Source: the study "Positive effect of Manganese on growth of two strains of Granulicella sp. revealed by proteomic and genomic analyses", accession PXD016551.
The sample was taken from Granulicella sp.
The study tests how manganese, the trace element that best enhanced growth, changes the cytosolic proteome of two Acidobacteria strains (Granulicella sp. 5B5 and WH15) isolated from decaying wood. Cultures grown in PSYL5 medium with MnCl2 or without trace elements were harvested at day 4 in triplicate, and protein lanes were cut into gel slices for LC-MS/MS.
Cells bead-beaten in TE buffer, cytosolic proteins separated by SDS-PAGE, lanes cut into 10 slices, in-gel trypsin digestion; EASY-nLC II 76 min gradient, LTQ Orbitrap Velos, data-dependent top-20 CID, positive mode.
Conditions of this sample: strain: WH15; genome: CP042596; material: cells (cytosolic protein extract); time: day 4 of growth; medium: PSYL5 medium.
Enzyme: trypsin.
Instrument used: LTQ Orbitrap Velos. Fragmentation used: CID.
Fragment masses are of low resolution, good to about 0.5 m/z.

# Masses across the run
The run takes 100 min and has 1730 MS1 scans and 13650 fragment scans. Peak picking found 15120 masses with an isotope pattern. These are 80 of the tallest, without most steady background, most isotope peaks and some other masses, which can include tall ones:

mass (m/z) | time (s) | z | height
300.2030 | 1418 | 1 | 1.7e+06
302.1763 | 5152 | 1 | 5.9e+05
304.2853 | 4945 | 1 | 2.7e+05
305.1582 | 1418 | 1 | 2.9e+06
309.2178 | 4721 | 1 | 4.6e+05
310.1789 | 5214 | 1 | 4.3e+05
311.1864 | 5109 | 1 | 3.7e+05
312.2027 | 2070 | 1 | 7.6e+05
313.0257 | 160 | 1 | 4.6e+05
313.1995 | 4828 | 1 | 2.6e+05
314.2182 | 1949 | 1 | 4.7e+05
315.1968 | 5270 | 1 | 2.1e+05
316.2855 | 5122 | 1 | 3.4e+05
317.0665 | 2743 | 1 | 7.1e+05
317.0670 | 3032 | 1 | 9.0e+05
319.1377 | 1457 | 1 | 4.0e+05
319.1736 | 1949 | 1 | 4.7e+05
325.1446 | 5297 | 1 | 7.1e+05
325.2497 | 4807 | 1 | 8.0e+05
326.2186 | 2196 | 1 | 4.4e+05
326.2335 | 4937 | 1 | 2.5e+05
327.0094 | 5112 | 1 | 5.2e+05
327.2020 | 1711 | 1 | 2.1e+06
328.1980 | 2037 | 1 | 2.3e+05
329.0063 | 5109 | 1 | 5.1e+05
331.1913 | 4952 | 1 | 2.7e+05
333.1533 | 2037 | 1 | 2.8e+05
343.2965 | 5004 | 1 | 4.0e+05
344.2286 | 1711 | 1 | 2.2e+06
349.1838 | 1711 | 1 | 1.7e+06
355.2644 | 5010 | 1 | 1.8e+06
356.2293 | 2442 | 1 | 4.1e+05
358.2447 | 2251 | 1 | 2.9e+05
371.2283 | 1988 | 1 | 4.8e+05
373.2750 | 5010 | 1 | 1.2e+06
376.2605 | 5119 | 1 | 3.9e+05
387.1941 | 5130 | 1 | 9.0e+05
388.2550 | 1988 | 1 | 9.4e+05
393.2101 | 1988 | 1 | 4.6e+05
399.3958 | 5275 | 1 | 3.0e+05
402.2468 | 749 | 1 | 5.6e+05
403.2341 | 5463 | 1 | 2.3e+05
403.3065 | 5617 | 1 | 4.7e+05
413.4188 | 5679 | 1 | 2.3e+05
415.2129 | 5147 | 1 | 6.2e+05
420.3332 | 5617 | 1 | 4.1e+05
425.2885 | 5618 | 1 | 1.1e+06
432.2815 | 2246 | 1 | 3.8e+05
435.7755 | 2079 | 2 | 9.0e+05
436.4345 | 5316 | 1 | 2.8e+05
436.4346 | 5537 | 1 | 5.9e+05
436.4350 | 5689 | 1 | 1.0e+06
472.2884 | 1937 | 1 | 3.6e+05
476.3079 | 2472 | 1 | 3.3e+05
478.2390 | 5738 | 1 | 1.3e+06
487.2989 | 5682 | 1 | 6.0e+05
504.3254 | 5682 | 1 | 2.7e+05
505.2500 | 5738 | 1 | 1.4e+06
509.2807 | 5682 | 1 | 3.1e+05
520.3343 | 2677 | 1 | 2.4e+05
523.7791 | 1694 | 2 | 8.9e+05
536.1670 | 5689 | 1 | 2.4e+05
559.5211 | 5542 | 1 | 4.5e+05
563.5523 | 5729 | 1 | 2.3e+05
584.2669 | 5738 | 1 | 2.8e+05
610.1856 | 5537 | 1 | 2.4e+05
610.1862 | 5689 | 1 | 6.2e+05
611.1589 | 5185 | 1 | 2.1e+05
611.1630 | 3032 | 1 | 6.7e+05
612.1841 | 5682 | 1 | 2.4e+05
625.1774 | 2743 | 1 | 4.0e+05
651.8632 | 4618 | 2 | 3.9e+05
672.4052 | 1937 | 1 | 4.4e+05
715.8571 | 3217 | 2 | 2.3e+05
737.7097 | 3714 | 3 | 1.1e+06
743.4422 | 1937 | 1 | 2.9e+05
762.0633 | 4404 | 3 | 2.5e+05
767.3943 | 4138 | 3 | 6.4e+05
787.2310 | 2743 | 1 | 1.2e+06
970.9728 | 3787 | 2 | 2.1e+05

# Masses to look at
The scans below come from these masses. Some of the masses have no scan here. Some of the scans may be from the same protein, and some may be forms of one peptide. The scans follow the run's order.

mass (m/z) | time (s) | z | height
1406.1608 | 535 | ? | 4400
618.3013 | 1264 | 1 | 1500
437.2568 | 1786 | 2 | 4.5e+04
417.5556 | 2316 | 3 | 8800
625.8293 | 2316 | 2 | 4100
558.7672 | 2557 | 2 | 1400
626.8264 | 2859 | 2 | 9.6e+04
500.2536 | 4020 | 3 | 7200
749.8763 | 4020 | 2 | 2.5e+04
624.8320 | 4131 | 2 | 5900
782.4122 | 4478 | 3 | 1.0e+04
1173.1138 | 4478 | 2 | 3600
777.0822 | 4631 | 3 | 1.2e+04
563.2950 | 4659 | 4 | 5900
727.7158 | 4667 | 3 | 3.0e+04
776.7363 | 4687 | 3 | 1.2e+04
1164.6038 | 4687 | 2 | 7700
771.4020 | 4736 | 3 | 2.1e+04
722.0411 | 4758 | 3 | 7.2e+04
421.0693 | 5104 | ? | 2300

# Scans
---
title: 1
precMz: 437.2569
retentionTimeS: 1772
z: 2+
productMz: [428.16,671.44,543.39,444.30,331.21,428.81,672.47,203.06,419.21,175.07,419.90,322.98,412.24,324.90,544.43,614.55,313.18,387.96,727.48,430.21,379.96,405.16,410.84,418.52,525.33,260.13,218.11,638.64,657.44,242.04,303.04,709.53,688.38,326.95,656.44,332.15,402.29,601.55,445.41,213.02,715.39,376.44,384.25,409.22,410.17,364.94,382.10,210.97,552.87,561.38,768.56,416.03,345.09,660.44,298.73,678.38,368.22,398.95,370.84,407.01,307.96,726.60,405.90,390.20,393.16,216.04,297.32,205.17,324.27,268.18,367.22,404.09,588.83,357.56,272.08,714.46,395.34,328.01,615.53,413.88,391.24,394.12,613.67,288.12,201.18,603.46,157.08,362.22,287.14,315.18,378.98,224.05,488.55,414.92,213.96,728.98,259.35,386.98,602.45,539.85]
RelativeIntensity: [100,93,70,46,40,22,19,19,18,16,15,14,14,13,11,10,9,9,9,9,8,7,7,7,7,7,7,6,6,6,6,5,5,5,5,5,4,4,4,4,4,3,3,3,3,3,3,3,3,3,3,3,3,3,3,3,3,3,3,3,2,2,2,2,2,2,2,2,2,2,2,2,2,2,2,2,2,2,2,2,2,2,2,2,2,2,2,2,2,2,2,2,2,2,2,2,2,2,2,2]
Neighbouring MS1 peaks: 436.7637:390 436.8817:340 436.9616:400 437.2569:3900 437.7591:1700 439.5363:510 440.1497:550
Interpreted peaks:
| m/z | ion |
|---|---|
| 218.11 | y2+ +AK |
| 331.21 | y3+ +L |
| 444.30 | y4+ +I |
| 543.39 | y5+ +V |
| 614.55 | y6+ +A |
| 671.44 | y7+ +G |
| 203.06 | b2+ +DS |
| 260.13 | b3+ +G |
| 430.21 | b5+ +AV |
| 656.44 | b7+ +IL |
| 727.48 | b8+ +A |
| 242.04 | b3-H2O+ |
| 412.24 | b5-H2O+ |
| 175.07 | a2+ |
| 313.18 | b4-H2O+ or y3-H2O+ |
| 428.16 | p-H2O++ |
| 445.41 | y4+ M+1 |
| 544.43 | y5+ M+1 |
| 615.53 | y6+ M+1 |
| 672.47 | y7+ M+1 |
Putative peptide: DSGAVILAK (prob. 99%)
Source protein: DNA-directed RNA polymerase subunit beta (rpoB, A0A4Q0T5U3, Granulicella sibirica)

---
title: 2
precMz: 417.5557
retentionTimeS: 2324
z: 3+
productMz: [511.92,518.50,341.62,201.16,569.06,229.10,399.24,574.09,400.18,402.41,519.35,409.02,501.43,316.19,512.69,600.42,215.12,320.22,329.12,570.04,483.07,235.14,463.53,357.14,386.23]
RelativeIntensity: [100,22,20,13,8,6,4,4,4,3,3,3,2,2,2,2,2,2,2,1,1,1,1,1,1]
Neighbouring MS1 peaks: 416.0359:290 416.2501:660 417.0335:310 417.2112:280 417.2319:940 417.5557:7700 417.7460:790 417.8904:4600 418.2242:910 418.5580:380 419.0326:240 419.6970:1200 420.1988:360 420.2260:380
Interpreted peaks:
| m/z | ion |
|---|---|
| 511.92 | y9++ |
| 341.62 | y9+++ |
| 229.10 | b2+ +DI |
| 201.16 | a2+ |
Putative peptide: DIPNVSEHALR (prob. 85%)
Source protein: DNA-directed RNA polymerase subunit beta (rpoB, A0A4Q0T5U3, Granulicella sibirica)

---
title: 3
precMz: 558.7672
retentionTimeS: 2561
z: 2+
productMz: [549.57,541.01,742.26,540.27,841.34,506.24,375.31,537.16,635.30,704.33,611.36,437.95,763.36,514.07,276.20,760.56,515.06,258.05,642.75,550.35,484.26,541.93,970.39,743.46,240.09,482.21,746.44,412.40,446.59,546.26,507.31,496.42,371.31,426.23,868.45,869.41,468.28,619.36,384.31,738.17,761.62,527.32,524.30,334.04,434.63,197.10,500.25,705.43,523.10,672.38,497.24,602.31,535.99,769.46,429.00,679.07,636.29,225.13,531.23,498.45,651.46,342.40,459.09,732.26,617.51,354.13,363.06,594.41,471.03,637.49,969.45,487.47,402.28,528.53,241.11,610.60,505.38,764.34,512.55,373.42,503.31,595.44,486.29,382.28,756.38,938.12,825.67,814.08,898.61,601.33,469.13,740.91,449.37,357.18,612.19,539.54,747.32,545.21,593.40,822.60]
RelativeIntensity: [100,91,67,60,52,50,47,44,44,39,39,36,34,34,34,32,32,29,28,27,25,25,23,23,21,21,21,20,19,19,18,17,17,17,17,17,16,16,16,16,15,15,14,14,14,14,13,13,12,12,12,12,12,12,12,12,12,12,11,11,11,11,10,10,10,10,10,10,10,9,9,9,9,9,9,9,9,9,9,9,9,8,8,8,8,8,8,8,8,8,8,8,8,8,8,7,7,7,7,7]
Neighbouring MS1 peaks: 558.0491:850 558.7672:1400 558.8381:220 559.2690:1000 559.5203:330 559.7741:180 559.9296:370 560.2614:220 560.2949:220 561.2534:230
Interpreted peaks:
| m/z | ion |
|---|---|
| 276.20 | y2+ +EK |
| 375.31 | y3+ +V |
| 506.24 | y4+ +M |
| 635.30 | y5+ +E |
| 763.36 | y6+ +Q |
| 225.13 | b2+ +[Gln->pyro-Glu]-QI |
| 354.13 | b3+ +E |
| 482.21 | b4+ +Q |
| 611.36 | b5+ +E |
| 742.26 | b6+ +M |
| 841.34 | b7+ +V |
| 970.39 | b8+ +E |
| 357.18 | y3-H2O+ |
| 593.40 | b5-H2O+ |
| 197.10 | a2+ |
| 549.57 | p-H2O++ |
| 507.31 | y4+ M+1 |
| 612.19 | b5+ M+1 |
| 636.29 | y5+ M+1 |
| 743.46 | b6+ M+1 |
| 764.34 | y6+ M+1 |
Putative peptide: [Gln->pyro-Glu]-QIEQEMVEK (prob. 99%)
Source protein: DNA-directed RNA polymerase subunit beta (rpoB, A0A4Q0T5U3, Granulicella sibirica)

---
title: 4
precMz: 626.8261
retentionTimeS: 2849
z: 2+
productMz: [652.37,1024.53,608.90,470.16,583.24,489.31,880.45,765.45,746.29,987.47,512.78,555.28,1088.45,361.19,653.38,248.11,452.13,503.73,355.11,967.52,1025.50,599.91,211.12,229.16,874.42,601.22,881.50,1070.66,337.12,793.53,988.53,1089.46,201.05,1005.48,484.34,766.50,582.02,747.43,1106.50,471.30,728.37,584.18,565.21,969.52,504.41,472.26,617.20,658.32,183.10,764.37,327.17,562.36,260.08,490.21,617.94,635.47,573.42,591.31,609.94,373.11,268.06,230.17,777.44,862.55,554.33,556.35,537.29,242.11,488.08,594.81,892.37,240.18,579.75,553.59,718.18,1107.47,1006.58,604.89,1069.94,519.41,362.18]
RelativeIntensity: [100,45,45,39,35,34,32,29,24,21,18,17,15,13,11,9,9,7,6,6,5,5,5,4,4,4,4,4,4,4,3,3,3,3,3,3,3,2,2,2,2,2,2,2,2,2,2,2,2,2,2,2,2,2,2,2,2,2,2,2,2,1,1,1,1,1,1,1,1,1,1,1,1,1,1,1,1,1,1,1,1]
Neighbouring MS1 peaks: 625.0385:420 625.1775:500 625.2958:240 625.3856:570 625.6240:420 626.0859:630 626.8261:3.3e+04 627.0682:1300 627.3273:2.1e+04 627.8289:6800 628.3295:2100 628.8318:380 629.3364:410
Interpreted peaks:
| m/z | ion |
|---|---|
| 248.11 | y2+ +TK |
| 361.19 | y3+ +L |
| 489.31 | y4+ +Q |
| 652.37 | y5+ +Y |
| 765.45 | y6+ +I |
| 880.45 | y7+ +D |
| 967.52 | y8+ +S |
| 484.34 | y8++ |
| 1024.53 | y9+ +G |
| 512.78 | y9++ |
| 229.16 | b2+ +EV |
| 601.22 | b6+ |
| 1005.48 | b9+ +YQL |
| 1106.50 | b10+ +T |
| 211.12 | b2-H2O+ |
| 355.11 | b4-H2O+ |
| 470.16 | b5-H2O+ |
| 583.24 | b6-H2O+ |
| 746.29 | b7-H2O+ |
| 874.42 | b8-H2O+ |
| 987.47 | b9-H2O+ |
| 1088.45 | b10-H2O+ |
| 201.05 | a2+ |
| 362.18 | y3+ M+1 |
| 490.21 | y4+ M+1 |
| 584.18 | b6-H2O+ M+1 |
| 653.38 | y5+ M+1 |
| 766.50 | y6+ M+1 |
| 881.50 | y7+ M+1 |
| 1025.50 | y9+ M+1 |
| 1107.47 | b10+ M+1 |
Putative peptide: EVGSDIYQLTK (prob. 99%)
Source protein: DNA-directed RNA polymerase subunit beta (rpoB, A0A4Q0T5U3, Granulicella sibirica)

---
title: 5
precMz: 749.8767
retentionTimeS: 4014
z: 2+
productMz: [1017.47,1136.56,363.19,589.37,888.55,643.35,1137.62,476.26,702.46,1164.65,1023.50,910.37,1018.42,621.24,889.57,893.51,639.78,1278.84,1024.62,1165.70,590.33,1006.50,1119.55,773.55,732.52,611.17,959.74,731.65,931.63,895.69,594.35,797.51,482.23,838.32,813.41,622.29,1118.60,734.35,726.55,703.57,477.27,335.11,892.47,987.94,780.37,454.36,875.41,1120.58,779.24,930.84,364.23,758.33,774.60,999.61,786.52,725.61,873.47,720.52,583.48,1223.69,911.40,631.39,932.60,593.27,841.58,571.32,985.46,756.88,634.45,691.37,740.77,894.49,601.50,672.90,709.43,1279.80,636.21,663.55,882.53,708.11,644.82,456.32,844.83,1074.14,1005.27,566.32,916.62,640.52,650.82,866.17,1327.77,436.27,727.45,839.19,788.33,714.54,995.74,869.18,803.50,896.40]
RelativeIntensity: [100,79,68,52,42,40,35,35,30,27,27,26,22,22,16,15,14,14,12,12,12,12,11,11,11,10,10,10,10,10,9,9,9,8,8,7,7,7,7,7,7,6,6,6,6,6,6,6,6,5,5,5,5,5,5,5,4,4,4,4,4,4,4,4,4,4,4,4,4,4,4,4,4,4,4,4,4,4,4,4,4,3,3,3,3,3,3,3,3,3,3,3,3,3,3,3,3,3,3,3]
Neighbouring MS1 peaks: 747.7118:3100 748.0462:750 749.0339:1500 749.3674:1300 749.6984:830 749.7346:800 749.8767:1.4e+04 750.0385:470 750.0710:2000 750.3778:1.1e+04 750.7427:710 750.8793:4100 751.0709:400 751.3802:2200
Interpreted peaks:
| m/z | ion |
|---|---|
| 363.19 | y3+ +SEK |
| 476.26 | y4+ +I |
| 589.37 | y5+ +L |
| 702.46 | y6+ +I |
| 773.55 | y7+ +A |
| 888.55 | y8+ +D |
| 1017.47 | y9+ +E |
| 1164.65 | y10+ +F |
| 1278.84 | y11+ +N |
| 639.78 | y11++ |
| 335.11 | b3+ +GYN |
| 482.23 | b4+ +F |
| 611.17 | b5+ +E |
| 910.37 | b8+ +DAI |
| 1023.50 | b9+ +L |
| 1136.56 | b10+ +I |
| 1223.69 | b11+ +S |
| 571.32 | y5-H2O+ |
| 999.61 | y9-H2O+ |
| 593.27 | b5-H2O+ |
| 594.35 | b5-NH3+ |
| 779.24 | b7-H2O+ |
| 780.37 | b7-NH3+ |
| 892.47 | b8-H2O+ |
| 1006.50 | b9-NH3+ |
| 1118.60 | b10-H2O+ |
| 1119.55 | b10-NH3+ |
| 364.23 | y3+ M+1 |
| 477.27 | y4+ M+1 |
| 590.33 | y5+ M+1 |
| 703.57 | y6+ M+1 |
| 774.60 | y7+ M+1 |
| 889.57 | y8+ M+1 |
| 911.40 | b8+ M+1 |
| 1018.42 | y9+ M+1 |
| 1024.62 | b9+ M+1 |
| 1120.58 | b10-NH3+ M+1 |
| 1137.62 | b10+ M+1 |
| 1165.70 | y10+ M+1 |
| 1279.80 | y11+ M+1 |
Putative peptide: GYNFEDAILISEK (prob. 99%)
Source protein: DNA-directed RNA polymerase subunit beta (rpoB, A0A4Q0T5U3, Granulicella sibirica)

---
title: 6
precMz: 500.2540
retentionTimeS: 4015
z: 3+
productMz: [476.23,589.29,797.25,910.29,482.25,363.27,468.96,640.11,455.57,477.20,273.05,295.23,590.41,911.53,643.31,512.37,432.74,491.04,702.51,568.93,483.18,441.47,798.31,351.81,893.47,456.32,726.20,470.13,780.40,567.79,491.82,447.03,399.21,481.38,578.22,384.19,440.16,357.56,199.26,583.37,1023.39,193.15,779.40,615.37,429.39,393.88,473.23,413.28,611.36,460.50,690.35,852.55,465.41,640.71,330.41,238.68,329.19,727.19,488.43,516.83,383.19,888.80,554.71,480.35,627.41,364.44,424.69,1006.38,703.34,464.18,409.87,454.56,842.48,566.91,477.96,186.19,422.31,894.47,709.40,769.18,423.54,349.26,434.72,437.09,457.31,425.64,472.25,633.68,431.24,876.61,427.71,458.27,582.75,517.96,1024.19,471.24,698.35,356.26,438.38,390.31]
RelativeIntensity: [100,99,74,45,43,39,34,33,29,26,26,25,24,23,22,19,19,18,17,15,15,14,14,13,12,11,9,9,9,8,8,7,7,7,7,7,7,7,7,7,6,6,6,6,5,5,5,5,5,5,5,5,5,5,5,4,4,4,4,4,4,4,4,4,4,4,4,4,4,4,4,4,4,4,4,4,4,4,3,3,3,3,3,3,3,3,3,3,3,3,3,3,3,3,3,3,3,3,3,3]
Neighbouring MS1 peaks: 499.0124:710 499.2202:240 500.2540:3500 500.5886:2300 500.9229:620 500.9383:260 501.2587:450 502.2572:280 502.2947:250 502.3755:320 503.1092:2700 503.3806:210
Same neutral mass as scan 5, at another charge and at about the same time. The peaks in common include scan 5's b4+, b8+, b9+, y3+, y4+, y5+, y6+ and y11++.
Interpreted peaks:
| m/z | ion |
|---|---|
| 363.27 | y3+ +SEK |
| 476.23 | y4+ +I |
| 589.29 | y5+ +L |
| 295.23 | y5++ |
| 702.51 | y6+ +I |
| 351.81 | y6++ |
| 640.11 | y11++ |
| 482.25 | b4+ |
| 726.20 | b6+ +ED |
| 797.25 | b7+ +A |
| 910.29 | b8+ +I |
| 455.57 | b8++ |
| 1023.39 | b9+ +L |
| 512.37 | b9++ |
| 568.93 | b10++ +I |
| 364.44 | y3+ M+1 |
| 477.20 | y4+ M+1 |
| 483.18 | b4+ M+1 |
| 590.41 | y5+ M+1 |
| 703.34 | y6+ M+1 |
| 727.19 | b6+ M+1 |
| 798.31 | b7+ M+1 |
| 1024.19 | b9+ M+1 |
Putative peptide: GYNFEDAILISEK (prob. 99%)
Source protein: DNA-directed RNA polymerase subunit beta (rpoB, A0A4Q0T5U3, Granulicella sibirica)

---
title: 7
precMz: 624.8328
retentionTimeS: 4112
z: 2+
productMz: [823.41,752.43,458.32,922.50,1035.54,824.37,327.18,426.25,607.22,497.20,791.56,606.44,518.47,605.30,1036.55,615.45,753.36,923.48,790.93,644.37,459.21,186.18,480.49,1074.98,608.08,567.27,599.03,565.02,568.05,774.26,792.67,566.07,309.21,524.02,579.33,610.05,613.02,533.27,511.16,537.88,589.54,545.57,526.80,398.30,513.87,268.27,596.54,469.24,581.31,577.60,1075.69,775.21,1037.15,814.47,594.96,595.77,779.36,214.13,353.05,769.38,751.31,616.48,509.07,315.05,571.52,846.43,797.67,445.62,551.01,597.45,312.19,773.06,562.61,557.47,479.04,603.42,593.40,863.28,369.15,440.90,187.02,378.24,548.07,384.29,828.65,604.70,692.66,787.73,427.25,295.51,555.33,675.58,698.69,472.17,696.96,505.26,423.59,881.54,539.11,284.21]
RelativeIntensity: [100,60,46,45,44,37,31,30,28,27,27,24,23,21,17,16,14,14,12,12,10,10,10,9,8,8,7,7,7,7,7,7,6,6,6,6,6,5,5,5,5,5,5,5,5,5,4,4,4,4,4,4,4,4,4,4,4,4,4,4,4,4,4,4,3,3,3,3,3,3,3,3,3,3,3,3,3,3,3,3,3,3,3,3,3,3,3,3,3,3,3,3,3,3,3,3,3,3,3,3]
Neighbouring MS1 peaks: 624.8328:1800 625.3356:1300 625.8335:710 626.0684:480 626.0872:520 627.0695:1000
Interpreted peaks:
| m/z | ion |
|---|---|
| 458.32 | y3+ +PWR |
| 605.30 | y4+ +M[Oxidation] |
| 752.43 | y5+ +F |
| 823.41 | y6+ +A |
| 922.50 | y7+ +V |
| 1035.54 | y8+ +L |
| 518.47 | y8++ |
| 214.13 | b2+ +NV |
| 327.18 | b3+ +L |
| 426.25 | b4+ +V |
| 497.20 | b5+ +A |
| 644.37 | b6+ +F |
| 791.56 | b7+ +M[Oxidation] |
| 309.21 | b3-H2O+ |
| 186.18 | a2+ |
| 398.30 | a4+ |
| 427.25 | b4+ M+1 |
| 459.21 | y3+ M+1 |
| 753.36 | y5+ M+1 |
| 792.67 | b7+ M+1 |
| 824.37 | y6+ M+1 |
| 923.48 | y7+ M+1 |
| 1036.55 | y8+ M+1 |
Putative peptide: NVLVAFM[Oxidation]PWR (prob. 99%)
Source protein: DNA-directed RNA polymerase subunit beta (rpoB, A0A4Q0T5U3, Granulicella sibirica)

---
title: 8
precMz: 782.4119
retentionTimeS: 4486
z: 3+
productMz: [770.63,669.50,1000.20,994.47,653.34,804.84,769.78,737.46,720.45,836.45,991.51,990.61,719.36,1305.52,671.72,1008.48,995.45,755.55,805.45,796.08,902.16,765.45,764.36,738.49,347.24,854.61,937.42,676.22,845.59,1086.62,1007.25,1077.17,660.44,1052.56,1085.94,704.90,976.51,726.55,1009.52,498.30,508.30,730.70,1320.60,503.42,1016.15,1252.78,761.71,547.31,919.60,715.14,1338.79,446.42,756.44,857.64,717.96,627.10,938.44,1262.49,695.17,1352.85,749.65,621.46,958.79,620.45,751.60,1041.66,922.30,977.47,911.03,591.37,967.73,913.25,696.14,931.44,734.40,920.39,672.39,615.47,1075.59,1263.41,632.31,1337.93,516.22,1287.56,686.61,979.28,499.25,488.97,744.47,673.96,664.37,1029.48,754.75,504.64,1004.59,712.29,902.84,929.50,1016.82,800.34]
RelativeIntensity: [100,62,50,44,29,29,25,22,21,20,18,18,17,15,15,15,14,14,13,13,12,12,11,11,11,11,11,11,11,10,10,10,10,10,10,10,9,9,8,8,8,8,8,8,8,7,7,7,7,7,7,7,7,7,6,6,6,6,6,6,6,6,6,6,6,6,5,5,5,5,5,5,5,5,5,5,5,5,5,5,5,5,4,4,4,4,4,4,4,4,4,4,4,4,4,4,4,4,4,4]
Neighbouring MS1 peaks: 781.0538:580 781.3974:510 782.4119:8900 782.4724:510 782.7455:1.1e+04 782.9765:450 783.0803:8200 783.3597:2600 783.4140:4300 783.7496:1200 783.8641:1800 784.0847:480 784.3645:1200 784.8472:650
Interpreted peaks:
| m/z | ion |
|---|---|
| 347.24 | y3+ +TAR |
| 446.42 | y4+ +V |
| 503.42 | y5+ +G |
| 632.31 | y6+ +E |
| 836.45 | y8+ +GM[Oxidation] |
| 937.42 | y9+ +T |
| 994.47 | y10+ +G |
| 547.31 | y11++ +V |
| 669.50 | y13++ +PF |
| 769.78 | y15++ +EA |
| 804.84 | y16++ +A |
| 854.61 | y17++ +V |
| 911.03 | y18++ +L |
| 1016.15 | y20++ +PL |
| 737.46 | b7+ |
| 1008.48 | b10+ +AEA |
| 1252.78 | b12+ +PF |
| 755.55 | b15++ +VGT |
| 1000.20 | b20++ |
| 1085.94 | b22++ +TA |
| 976.51 | y10-H2O+ |
| 660.44 | y13-H2O++ |
| 796.08 | y16-H2O++ |
| 845.59 | y17-H2O++ |
| 902.16 | y18-H2O++ |
| 1007.25 | y20-H2O++ |
| 508.30 | b5-NH3+ |
| 719.36 | b7-H2O+ |
| 720.45 | b7-NH3+ |
| 990.61 | b10-H2O+ |
| 1077.17 | b22-H2O++ |
| 704.90 | y14++ or b14++ |
| 738.49 | b7+ M+1 |
| 938.44 | y9+ M+1 |
| 995.45 | y10+ M+1 |
| 1009.52 | b10+ M+1 |
Putative peptide: QSVPLLVAEAPFVGTGM[Oxidation]EGVTAR (prob. 99%)
Source protein: DNA-directed RNA polymerase subunit beta (rpoB, A0A4Q0T5U3, Granulicella sibirica)

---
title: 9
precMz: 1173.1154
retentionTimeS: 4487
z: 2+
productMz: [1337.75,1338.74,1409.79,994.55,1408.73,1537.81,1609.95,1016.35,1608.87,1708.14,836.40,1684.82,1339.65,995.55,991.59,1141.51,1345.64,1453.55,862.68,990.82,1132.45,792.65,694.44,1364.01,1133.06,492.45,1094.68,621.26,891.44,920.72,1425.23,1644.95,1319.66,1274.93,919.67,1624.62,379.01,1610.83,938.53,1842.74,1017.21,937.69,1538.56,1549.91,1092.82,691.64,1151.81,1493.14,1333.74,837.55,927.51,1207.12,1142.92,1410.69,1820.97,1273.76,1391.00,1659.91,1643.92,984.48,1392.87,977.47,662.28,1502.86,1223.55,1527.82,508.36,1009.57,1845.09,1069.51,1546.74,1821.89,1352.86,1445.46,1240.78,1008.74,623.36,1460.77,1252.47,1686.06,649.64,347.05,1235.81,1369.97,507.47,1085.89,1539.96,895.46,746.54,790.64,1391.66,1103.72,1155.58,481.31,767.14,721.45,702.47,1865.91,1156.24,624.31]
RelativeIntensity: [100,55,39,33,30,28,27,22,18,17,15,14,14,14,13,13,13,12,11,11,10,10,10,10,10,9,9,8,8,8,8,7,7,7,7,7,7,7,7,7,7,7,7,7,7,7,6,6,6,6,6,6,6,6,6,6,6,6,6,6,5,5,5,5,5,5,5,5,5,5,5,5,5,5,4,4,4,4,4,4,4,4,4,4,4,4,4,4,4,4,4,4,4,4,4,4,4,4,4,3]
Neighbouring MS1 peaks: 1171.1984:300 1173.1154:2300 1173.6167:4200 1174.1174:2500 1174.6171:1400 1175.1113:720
The same neutral mass as scan 8, in a different charge state and at about the same time. Shared peaks include scan 8's b10+, y8+, y10+ and y20++.
Interpreted peaks:
| m/z | ion |
|---|---|
| 836.40 | y8+ |
| 994.55 | y10+ +GT |
| 1240.78 | y12+ +FV |
| 1337.75 | y13+ +P |
| 1408.73 | y14+ +A |
| 1537.81 | y15+ +E |
| 1608.87 | y16+ +A |
| 1820.97 | y18+ +LV |
| 1016.35 | y20++ +PL |
| 937.69 | b9+ |
| 1008.74 | b10+ +A |
| 977.47 | y10-NH3+ |
| 1319.66 | y13-H2O+ |
| 507.47 | b5-H2O+ |
| 508.36 | b5-NH3+ |
| 790.64 | b8-H2O+ |
| 919.67 | b9-H2O+ |
| 920.72 | b9-NH3+ |
| 991.59 | b10-NH3+ |
| 1235.81 | b12-NH3+ |
| 1333.74 | b13-H2O+ |
| 1549.91 | b16-NH3+ |
| 621.26 | y12++ or b6-NH3+ |
| 837.55 | y8+ M+1 |
| 995.55 | y10+ M+1 |
| 1338.74 | y13+ M+1 |
| 1821.89 | y18+ M+1 |
Putative peptide: QSVPLLVAEAPFVGTGM[Oxidation]EGVTAR (prob. 99%)
Source protein: DNA-directed RNA polymerase subunit beta (rpoB, A0A4Q0T5U3, Granulicella sibirica)

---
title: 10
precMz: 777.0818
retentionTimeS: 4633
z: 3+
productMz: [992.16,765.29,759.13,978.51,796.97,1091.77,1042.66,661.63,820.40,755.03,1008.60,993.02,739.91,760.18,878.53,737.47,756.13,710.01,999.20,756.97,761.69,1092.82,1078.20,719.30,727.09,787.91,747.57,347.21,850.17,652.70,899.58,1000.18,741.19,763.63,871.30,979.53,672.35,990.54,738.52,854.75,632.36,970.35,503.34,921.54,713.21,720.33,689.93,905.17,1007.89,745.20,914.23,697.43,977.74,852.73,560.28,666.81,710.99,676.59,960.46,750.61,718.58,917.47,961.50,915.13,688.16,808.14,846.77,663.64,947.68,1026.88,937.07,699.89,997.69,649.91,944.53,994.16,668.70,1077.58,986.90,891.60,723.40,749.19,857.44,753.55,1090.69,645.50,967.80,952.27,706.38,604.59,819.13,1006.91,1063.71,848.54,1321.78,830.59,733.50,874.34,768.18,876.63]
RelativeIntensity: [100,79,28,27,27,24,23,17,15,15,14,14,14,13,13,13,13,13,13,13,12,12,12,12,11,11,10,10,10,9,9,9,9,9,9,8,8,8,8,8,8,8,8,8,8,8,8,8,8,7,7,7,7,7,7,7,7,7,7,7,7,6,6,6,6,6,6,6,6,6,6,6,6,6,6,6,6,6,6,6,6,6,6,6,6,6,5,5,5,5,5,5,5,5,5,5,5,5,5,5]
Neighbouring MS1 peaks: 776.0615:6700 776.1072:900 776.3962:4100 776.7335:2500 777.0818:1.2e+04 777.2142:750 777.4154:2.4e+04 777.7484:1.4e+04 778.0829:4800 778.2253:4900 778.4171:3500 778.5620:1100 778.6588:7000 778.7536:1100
Compared with scan 8, the neutral mass is about 15.99 Da lighter. Recurring here: scan 8's b7+, b10+, y3+, y5+ and y6+. Shifted by that mass, divided by the ion's charge: that scan's b20++ to 992.16, b22++ to 1078.20, y8+ to 820.40, y9+ to 921.54, y10+ to 978.51.
Interpreted peaks:
| m/z | ion |
|---|---|
| 347.21 | y3+ +TAR |
| 503.34 | y5+ +GV |
| 632.36 | y6+ +E |
| 763.63 | y7+ +M |
| 820.40 | y8+ +G |
| 921.54 | y9+ +T |
| 978.51 | y10+ +G |
| 1077.58 | y11+ +V |
| 1321.78 | y13+ +PF |
| 661.63 | y13++ |
| 761.69 | y15++ +EA |
| 796.97 | y16++ +A |
| 737.47 | b7+ |
| 1008.60 | b10+ +AEA |
| 992.16 | b20++ |
| 1042.66 | b21++ +T |
| 1078.20 | b22++ +A |
| 960.46 | y10-H2O+ |
| 999.20 | y20-H2O++ |
| 990.54 | b10-H2O+ |
| 979.53 | y10+ M+1 |
Putative peptide: QSVPLLVAEAPFVGTGMEGVTAR (prob. 99%)
Source protein: DNA-directed RNA polymerase subunit beta (rpoB, A0A4Q0T5U3, Granulicella sibirica)

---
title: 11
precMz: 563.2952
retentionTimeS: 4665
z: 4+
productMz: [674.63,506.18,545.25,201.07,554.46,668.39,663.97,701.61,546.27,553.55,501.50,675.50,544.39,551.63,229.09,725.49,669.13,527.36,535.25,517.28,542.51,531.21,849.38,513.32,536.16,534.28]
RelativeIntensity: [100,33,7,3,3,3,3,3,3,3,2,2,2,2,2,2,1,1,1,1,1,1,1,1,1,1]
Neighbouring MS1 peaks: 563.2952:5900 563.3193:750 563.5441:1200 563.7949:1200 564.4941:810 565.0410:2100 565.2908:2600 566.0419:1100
Interpreted peaks:
| m/z | ion |
|---|---|
| 545.25 | y5+ |
| 674.63 | b12++ or y18+++ |
| 546.27 | y5+ M+1 |
Putative peptide: DIPNVSEHALRDLDESGIIR picked at isotope +1 (prob. 60%)
Source protein: DNA-directed RNA polymerase subunit beta (rpoB, A0A4Q0T5U3, Granulicella sibirica), if the peptide is right

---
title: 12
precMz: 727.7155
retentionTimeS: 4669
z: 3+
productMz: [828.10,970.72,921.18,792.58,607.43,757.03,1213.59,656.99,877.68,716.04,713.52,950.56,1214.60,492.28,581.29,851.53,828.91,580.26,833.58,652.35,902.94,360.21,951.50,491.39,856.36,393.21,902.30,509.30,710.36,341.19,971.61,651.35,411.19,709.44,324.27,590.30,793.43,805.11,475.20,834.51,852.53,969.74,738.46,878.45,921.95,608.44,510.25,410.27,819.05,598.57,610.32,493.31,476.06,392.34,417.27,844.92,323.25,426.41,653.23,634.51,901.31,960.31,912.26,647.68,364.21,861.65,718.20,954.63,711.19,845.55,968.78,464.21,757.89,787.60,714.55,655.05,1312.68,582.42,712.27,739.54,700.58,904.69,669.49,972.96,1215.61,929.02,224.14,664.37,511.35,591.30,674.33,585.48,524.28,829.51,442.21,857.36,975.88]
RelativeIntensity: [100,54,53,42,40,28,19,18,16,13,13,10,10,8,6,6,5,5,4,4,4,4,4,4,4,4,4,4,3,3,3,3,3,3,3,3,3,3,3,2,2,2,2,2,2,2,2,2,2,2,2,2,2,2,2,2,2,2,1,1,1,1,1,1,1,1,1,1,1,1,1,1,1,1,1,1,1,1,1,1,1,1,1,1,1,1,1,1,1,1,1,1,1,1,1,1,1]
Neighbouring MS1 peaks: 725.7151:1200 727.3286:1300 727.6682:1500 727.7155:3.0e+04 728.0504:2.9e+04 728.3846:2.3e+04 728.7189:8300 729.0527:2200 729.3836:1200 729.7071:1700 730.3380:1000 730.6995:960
Interpreted peaks:
| m/z | ion |
|---|---|
| 360.21 | y3+ +ANR |
| 475.20 | y4+ +D |
| 590.30 | y5+ +D |
| 856.36 | y7+ +EH |
| 1213.59 | y10+ +PFL |
| 607.43 | y10++ |
| 656.99 | y11++ +V |
| 713.52 | y12++ +L |
| 757.03 | y13++ +S |
| 792.58 | y14++ +A |
| 828.10 | y15++ +A |
| 877.68 | y16++ +V |
| 921.18 | y17++ +S |
| 970.72 | y18++ +V |
| 341.19 | b3+ +QLV |
| 709.44 | y6-H2O+ |
| 710.36 | y6-NH3+ |
| 324.27 | b3-NH3+ |
| 410.27 | b4-H2O+ |
| 411.19 | b4-NH3+ |
| 509.30 | b5-H2O+ |
| 580.26 | b6-H2O+ |
| 581.29 | b6-NH3+ |
| 651.35 | b7-H2O+ |
| 652.35 | b7-NH3+ |
| 738.46 | b8-H2O+ |
| 851.53 | b9-H2O+ |
| 950.56 | b10-H2O+ |
| 582.42 | b6-NH3+ M+1 |
| 591.30 | y5+ M+1 |
| 653.23 | b7-NH3+ M+1 |
| 711.19 | y6-NH3+ M+1 |
| 739.54 | b8-H2O+ M+1 |
| 857.36 | y7+ M+1 |
| 1214.60 | y10+ M+1 |
Putative peptide: QLVSVAASLVPFLEHDDANR (prob. 99%)
Source protein: DNA-directed RNA polymerase subunit beta (rpoB, A0A4Q0T5U3, Granulicella sibirica)

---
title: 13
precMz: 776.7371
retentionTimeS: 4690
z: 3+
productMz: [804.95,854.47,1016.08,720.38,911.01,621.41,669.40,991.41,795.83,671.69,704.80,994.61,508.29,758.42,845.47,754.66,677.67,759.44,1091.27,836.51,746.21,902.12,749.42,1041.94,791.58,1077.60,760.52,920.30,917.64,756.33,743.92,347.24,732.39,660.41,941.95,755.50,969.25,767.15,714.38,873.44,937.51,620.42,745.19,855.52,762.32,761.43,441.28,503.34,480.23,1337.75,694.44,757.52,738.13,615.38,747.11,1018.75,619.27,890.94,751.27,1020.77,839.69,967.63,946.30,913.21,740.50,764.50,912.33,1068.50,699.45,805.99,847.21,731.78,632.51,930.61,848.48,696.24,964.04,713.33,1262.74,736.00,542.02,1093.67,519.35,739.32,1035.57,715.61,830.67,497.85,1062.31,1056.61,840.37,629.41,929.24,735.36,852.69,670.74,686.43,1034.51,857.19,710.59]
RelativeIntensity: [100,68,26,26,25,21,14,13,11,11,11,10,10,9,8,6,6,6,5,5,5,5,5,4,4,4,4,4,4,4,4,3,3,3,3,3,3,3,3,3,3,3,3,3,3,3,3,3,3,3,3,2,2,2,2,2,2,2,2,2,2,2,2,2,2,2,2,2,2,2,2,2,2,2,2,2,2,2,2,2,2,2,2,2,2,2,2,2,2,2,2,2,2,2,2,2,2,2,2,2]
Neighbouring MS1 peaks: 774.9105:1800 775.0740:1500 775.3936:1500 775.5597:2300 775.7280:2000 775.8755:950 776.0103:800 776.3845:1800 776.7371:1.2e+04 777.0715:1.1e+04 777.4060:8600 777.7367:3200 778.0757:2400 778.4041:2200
Relative to scan 8, the neutral mass is about 17.02 Da lighter. The peaks in common include scan 8's y8+, y9+, y10+, y13++, y16++, y17++, y18++ and y20++. Moved by the same mass: scan 8's b7+ to 720.38.
Interpreted peaks:
| m/z | ion |
|---|---|
| 347.24 | y3+ +TAR |
| 503.34 | y5+ +GV |
| 836.51 | y8+ +GM[Oxidation]E |
| 937.51 | y9+ +T |
| 994.61 | y10+ +G |
| 1337.75 | y13+ +PFV |
| 669.40 | y13++ |
| 704.80 | y14++ +A |
| 804.95 | y16++ +AE |
| 854.47 | y17++ +V |
| 911.01 | y18++ +L |
| 967.63 | y19++ +L |
| 1016.08 | y20++ +P |
| 508.29 | b5+ |
| 621.41 | b6+ +L |
| 720.38 | b7+ +V |
| 791.58 | b8+ +A |
| 615.38 | y6-NH3+ |
| 795.83 | y16-H2O++ |
| 845.47 | y17-H2O++ |
| 991.41 | b10+ or b20++ |
Putative peptide: [Gln->pyro-Glu]-QSVPLLVAEAPFVGTGM[Oxidation]EGVTAR (prob. 99%)
Source protein: DNA-directed RNA polymerase subunit beta (rpoB, A0A4Q0T5U3, Granulicella sibirica)

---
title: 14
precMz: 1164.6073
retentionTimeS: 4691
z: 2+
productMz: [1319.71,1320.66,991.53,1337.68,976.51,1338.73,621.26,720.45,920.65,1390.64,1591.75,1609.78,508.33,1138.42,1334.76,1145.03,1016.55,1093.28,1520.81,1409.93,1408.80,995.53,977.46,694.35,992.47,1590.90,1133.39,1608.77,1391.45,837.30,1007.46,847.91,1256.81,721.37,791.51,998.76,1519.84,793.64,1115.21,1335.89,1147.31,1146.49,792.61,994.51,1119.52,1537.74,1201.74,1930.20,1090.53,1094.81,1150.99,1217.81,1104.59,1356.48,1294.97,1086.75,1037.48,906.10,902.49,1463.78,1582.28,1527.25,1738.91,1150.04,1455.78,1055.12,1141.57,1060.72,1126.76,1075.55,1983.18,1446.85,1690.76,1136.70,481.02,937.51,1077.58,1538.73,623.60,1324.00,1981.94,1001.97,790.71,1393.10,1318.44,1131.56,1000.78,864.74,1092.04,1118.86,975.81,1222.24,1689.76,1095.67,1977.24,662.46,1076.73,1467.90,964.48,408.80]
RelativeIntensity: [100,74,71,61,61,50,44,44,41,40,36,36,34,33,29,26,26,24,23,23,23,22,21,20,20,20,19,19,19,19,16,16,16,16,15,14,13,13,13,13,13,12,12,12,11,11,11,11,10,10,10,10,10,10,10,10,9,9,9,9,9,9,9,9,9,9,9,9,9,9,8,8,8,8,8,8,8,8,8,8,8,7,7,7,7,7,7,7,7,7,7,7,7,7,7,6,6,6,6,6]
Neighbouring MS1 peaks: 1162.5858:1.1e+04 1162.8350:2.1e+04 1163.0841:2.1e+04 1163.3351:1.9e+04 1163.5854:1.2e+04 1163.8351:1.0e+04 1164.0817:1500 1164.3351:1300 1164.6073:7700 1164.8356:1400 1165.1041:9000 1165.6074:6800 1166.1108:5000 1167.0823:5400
The same neutral mass as scan 13, in a different charge state and at about the same time. The peaks in common include scan 13's b5+, b7+, b8+, y9+, y10+ and y13+.
Interpreted peaks:
| m/z | ion |
|---|---|
| 937.51 | y9+ |
| 994.51 | y10+ +G |
| 1337.68 | y13+ +PFV |
| 1408.80 | y14+ +A |
| 1537.74 | y15+ +E |
| 1608.77 | y16+ +A |
| 508.33 | b5+ |
| 720.45 | b7+ +LV |
| 791.51 | b8+ +A |
| 920.65 | b9+ +E |
| 991.53 | b10+ +A |
| 1334.76 | b13+ +PFV |
| 1981.94 | b20+ |
| 976.51 | y10-H2O+ |
| 1075.55 | y11-H2O+ |
| 1591.75 | y16-NH3+ |
| 1689.76 | y17-H2O+ |
| 902.49 | b9-H2O+ |
| 621.26 | b6+ or y12++ |
| 721.37 | b7+ M+1 |
| 992.47 | b10+ M+1 |
| 1076.73 | y11-H2O+ M+1 |
| 1335.89 | b13+ M+1 |
| 1338.73 | y13+ M+1 |
| 1409.93 | y14+ M+1 |
| 1538.73 | y15+ M+1 |
Putative peptide: [Gln->pyro-Glu]-QSVPLLVAEAPFVGTGM[Oxidation]EGVTAR (prob. 90%)
Source protein: DNA-directed RNA polymerase subunit beta (rpoB, A0A4Q0T5U3, Granulicella sibirica)

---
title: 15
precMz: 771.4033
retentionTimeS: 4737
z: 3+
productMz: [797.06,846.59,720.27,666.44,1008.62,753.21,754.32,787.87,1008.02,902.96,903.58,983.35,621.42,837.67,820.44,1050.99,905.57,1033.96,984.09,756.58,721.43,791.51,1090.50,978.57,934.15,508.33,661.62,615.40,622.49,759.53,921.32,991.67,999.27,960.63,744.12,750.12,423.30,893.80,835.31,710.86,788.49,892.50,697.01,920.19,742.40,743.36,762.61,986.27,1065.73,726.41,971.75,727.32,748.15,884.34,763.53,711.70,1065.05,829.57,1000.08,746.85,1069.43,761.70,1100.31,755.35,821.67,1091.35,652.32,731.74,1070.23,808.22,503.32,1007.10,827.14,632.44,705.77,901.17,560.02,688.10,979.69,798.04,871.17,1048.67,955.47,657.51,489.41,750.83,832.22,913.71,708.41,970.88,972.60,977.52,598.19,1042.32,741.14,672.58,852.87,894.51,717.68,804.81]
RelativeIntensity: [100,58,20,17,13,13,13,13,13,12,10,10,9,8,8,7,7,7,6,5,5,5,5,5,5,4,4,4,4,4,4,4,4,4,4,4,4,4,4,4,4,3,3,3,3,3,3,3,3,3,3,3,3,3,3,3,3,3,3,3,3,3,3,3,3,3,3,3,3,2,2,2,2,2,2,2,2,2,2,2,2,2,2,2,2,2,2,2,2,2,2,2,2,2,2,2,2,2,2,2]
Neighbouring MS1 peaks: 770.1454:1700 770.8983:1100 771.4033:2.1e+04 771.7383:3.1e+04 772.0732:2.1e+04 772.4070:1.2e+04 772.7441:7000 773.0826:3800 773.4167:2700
Against scan 13, this peptide measures about 16.00 Da lighter. Recurring here: that scan's b5+, b6+, b8+ and y5+. Shifted by that mass, divided by the ion's charge: scan 13's y8+ to 820.44, y10+ to 978.57, y16++ to 797.06, y17++ to 846.59, y18++ to 902.96.
Interpreted peaks:
| m/z | ion |
|---|---|
| 503.32 | y5+ |
| 632.44 | y6+ +E |
| 820.44 | y8+ +GM |
| 978.57 | y10+ +GT |
| 797.06 | y16++ |
| 846.59 | y17++ +V |
| 902.96 | y18++ +L |
| 1008.02 | y20++ +PL |
| 508.33 | b5+ |
| 621.42 | b6+ +L |
| 791.51 | b8+ +VA |
| 991.67 | b10+ +EA |
| 983.35 | b20++ |
| 787.87 | y16-H2O++ |
| 837.67 | y17-H2O++ |
| 622.49 | b6+ M+1 |
| 979.69 | y10+ M+1 |
Putative peptide: [Gln->pyro-Glu]-QSVPLLVAEAPFVGTGMEGVTAR (prob. 99%)
Source protein: DNA-directed RNA polymerase subunit beta (rpoB, A0A4Q0T5U3, Granulicella sibirica)

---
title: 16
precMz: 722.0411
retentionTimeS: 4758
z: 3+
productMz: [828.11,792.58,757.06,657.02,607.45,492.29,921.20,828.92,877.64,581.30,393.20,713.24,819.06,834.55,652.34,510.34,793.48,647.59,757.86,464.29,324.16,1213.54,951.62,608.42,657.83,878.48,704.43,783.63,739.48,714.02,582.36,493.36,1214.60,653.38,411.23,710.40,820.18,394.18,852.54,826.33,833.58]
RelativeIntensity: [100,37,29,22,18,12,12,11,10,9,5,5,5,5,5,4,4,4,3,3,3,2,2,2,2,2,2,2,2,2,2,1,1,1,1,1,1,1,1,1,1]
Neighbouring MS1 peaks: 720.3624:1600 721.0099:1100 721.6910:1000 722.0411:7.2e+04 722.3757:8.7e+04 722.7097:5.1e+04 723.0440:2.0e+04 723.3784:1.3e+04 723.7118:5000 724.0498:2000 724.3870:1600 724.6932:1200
Compared with scan 12, this peptide measures about 17.02 Da lighter. Recurring here: that scan's y10++, y11++, y12++, y13++, y14++, y15++, y16++ and y17++. Moved by the same mass: scan 12's b3+ to 324.16.
Interpreted peaks:
| m/z | ion |
|---|---|
| 1213.54 | y10+ |
| 607.45 | y10++ |
| 657.02 | y11++ +V |
| 713.24 | y12++ +L |
| 757.06 | y13++ +S |
| 792.58 | y14++ +A |
| 828.11 | y15++ +A |
| 877.64 | y16++ +V |
| 921.20 | y17++ +S |
| 324.16 | b3+ +[Gln->pyro-Glu]-QLV |
| 411.23 | b4+ +S |
| 510.34 | b5+ +V |
| 581.30 | b6+ +A |
| 652.34 | b7+ +A |
| 819.06 | y15-H2O++ |
| 393.20 | b4-H2O+ |
| 492.29 | b5-H2O+ |
| 834.55 | b9-H2O+ |
| 394.18 | b4-H2O+ M+1 |
| 493.36 | b5-H2O+ M+1 |
| 582.36 | b6+ M+1 |
| 653.38 | b7+ M+1 |
| 1214.60 | y10+ M+1 |
Putative peptide: [Gln->pyro-Glu]-QLVSVAASLVPFLEHDDANR (prob. 90%)
Source protein: DNA-directed RNA polymerase subunit beta (rpoB, A0A4Q0T5U3, Granulicella sibirica)

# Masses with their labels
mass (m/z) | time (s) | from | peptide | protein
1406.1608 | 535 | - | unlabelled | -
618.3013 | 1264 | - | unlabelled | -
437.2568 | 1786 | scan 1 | DSGAVILAK | rpoB
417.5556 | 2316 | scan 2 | DIPNVSEHALR | rpoB
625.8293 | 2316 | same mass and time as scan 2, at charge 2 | DIPNVSEHALR | rpoB
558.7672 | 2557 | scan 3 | [Gln->pyro-Glu]-QIEQEMVEK | rpoB
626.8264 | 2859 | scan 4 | EVGSDIYQLTK | rpoB
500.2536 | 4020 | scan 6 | GYNFEDAILISEK | rpoB
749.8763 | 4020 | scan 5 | GYNFEDAILISEK | rpoB
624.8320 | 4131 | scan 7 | NVLVAFM[Oxidation]PWR | rpoB
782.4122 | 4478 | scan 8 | QSVPLLVAEAPFVGTGM[Oxidation]EGVTAR | rpoB
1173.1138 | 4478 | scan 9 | QSVPLLVAEAPFVGTGM[Oxidation]EGVTAR | rpoB
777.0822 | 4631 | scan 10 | QSVPLLVAEAPFVGTGMEGVTAR | rpoB
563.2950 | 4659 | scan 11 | DIPNVSEHALRDLDESGIIR picked at isotope +1 (uncertain) | rpoB, if the peptide is right
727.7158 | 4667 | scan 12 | QLVSVAASLVPFLEHDDANR | rpoB
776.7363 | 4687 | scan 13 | [Gln->pyro-Glu]-QSVPLLVAEAPFVGTGM[Oxidation]EGVTAR | rpoB
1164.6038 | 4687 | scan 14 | [Gln->pyro-Glu]-QSVPLLVAEAPFVGTGM[Oxidation]EGVTAR | rpoB
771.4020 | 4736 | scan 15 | [Gln->pyro-Glu]-QSVPLLVAEAPFVGTGMEGVTAR | rpoB
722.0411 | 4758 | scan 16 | [Gln->pyro-Glu]-QLVSVAASLVPFLEHDDANR | rpoB
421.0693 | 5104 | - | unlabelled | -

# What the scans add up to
- Scans 1, 2, 3, 4, 5, 6, 7, 8, 9, 10, 12, 13, 14, 15 and 16: 8 peptides of DNA-directed RNA polymerase subunit beta (rpoB, A0A4Q0T5U3, Granulicella sibirica). These scans cover residues 770-789, 799-830, 859-869, 913-935, 967-977 and 1061-1069 of its 1490 residues. Scan 11 may belong here too.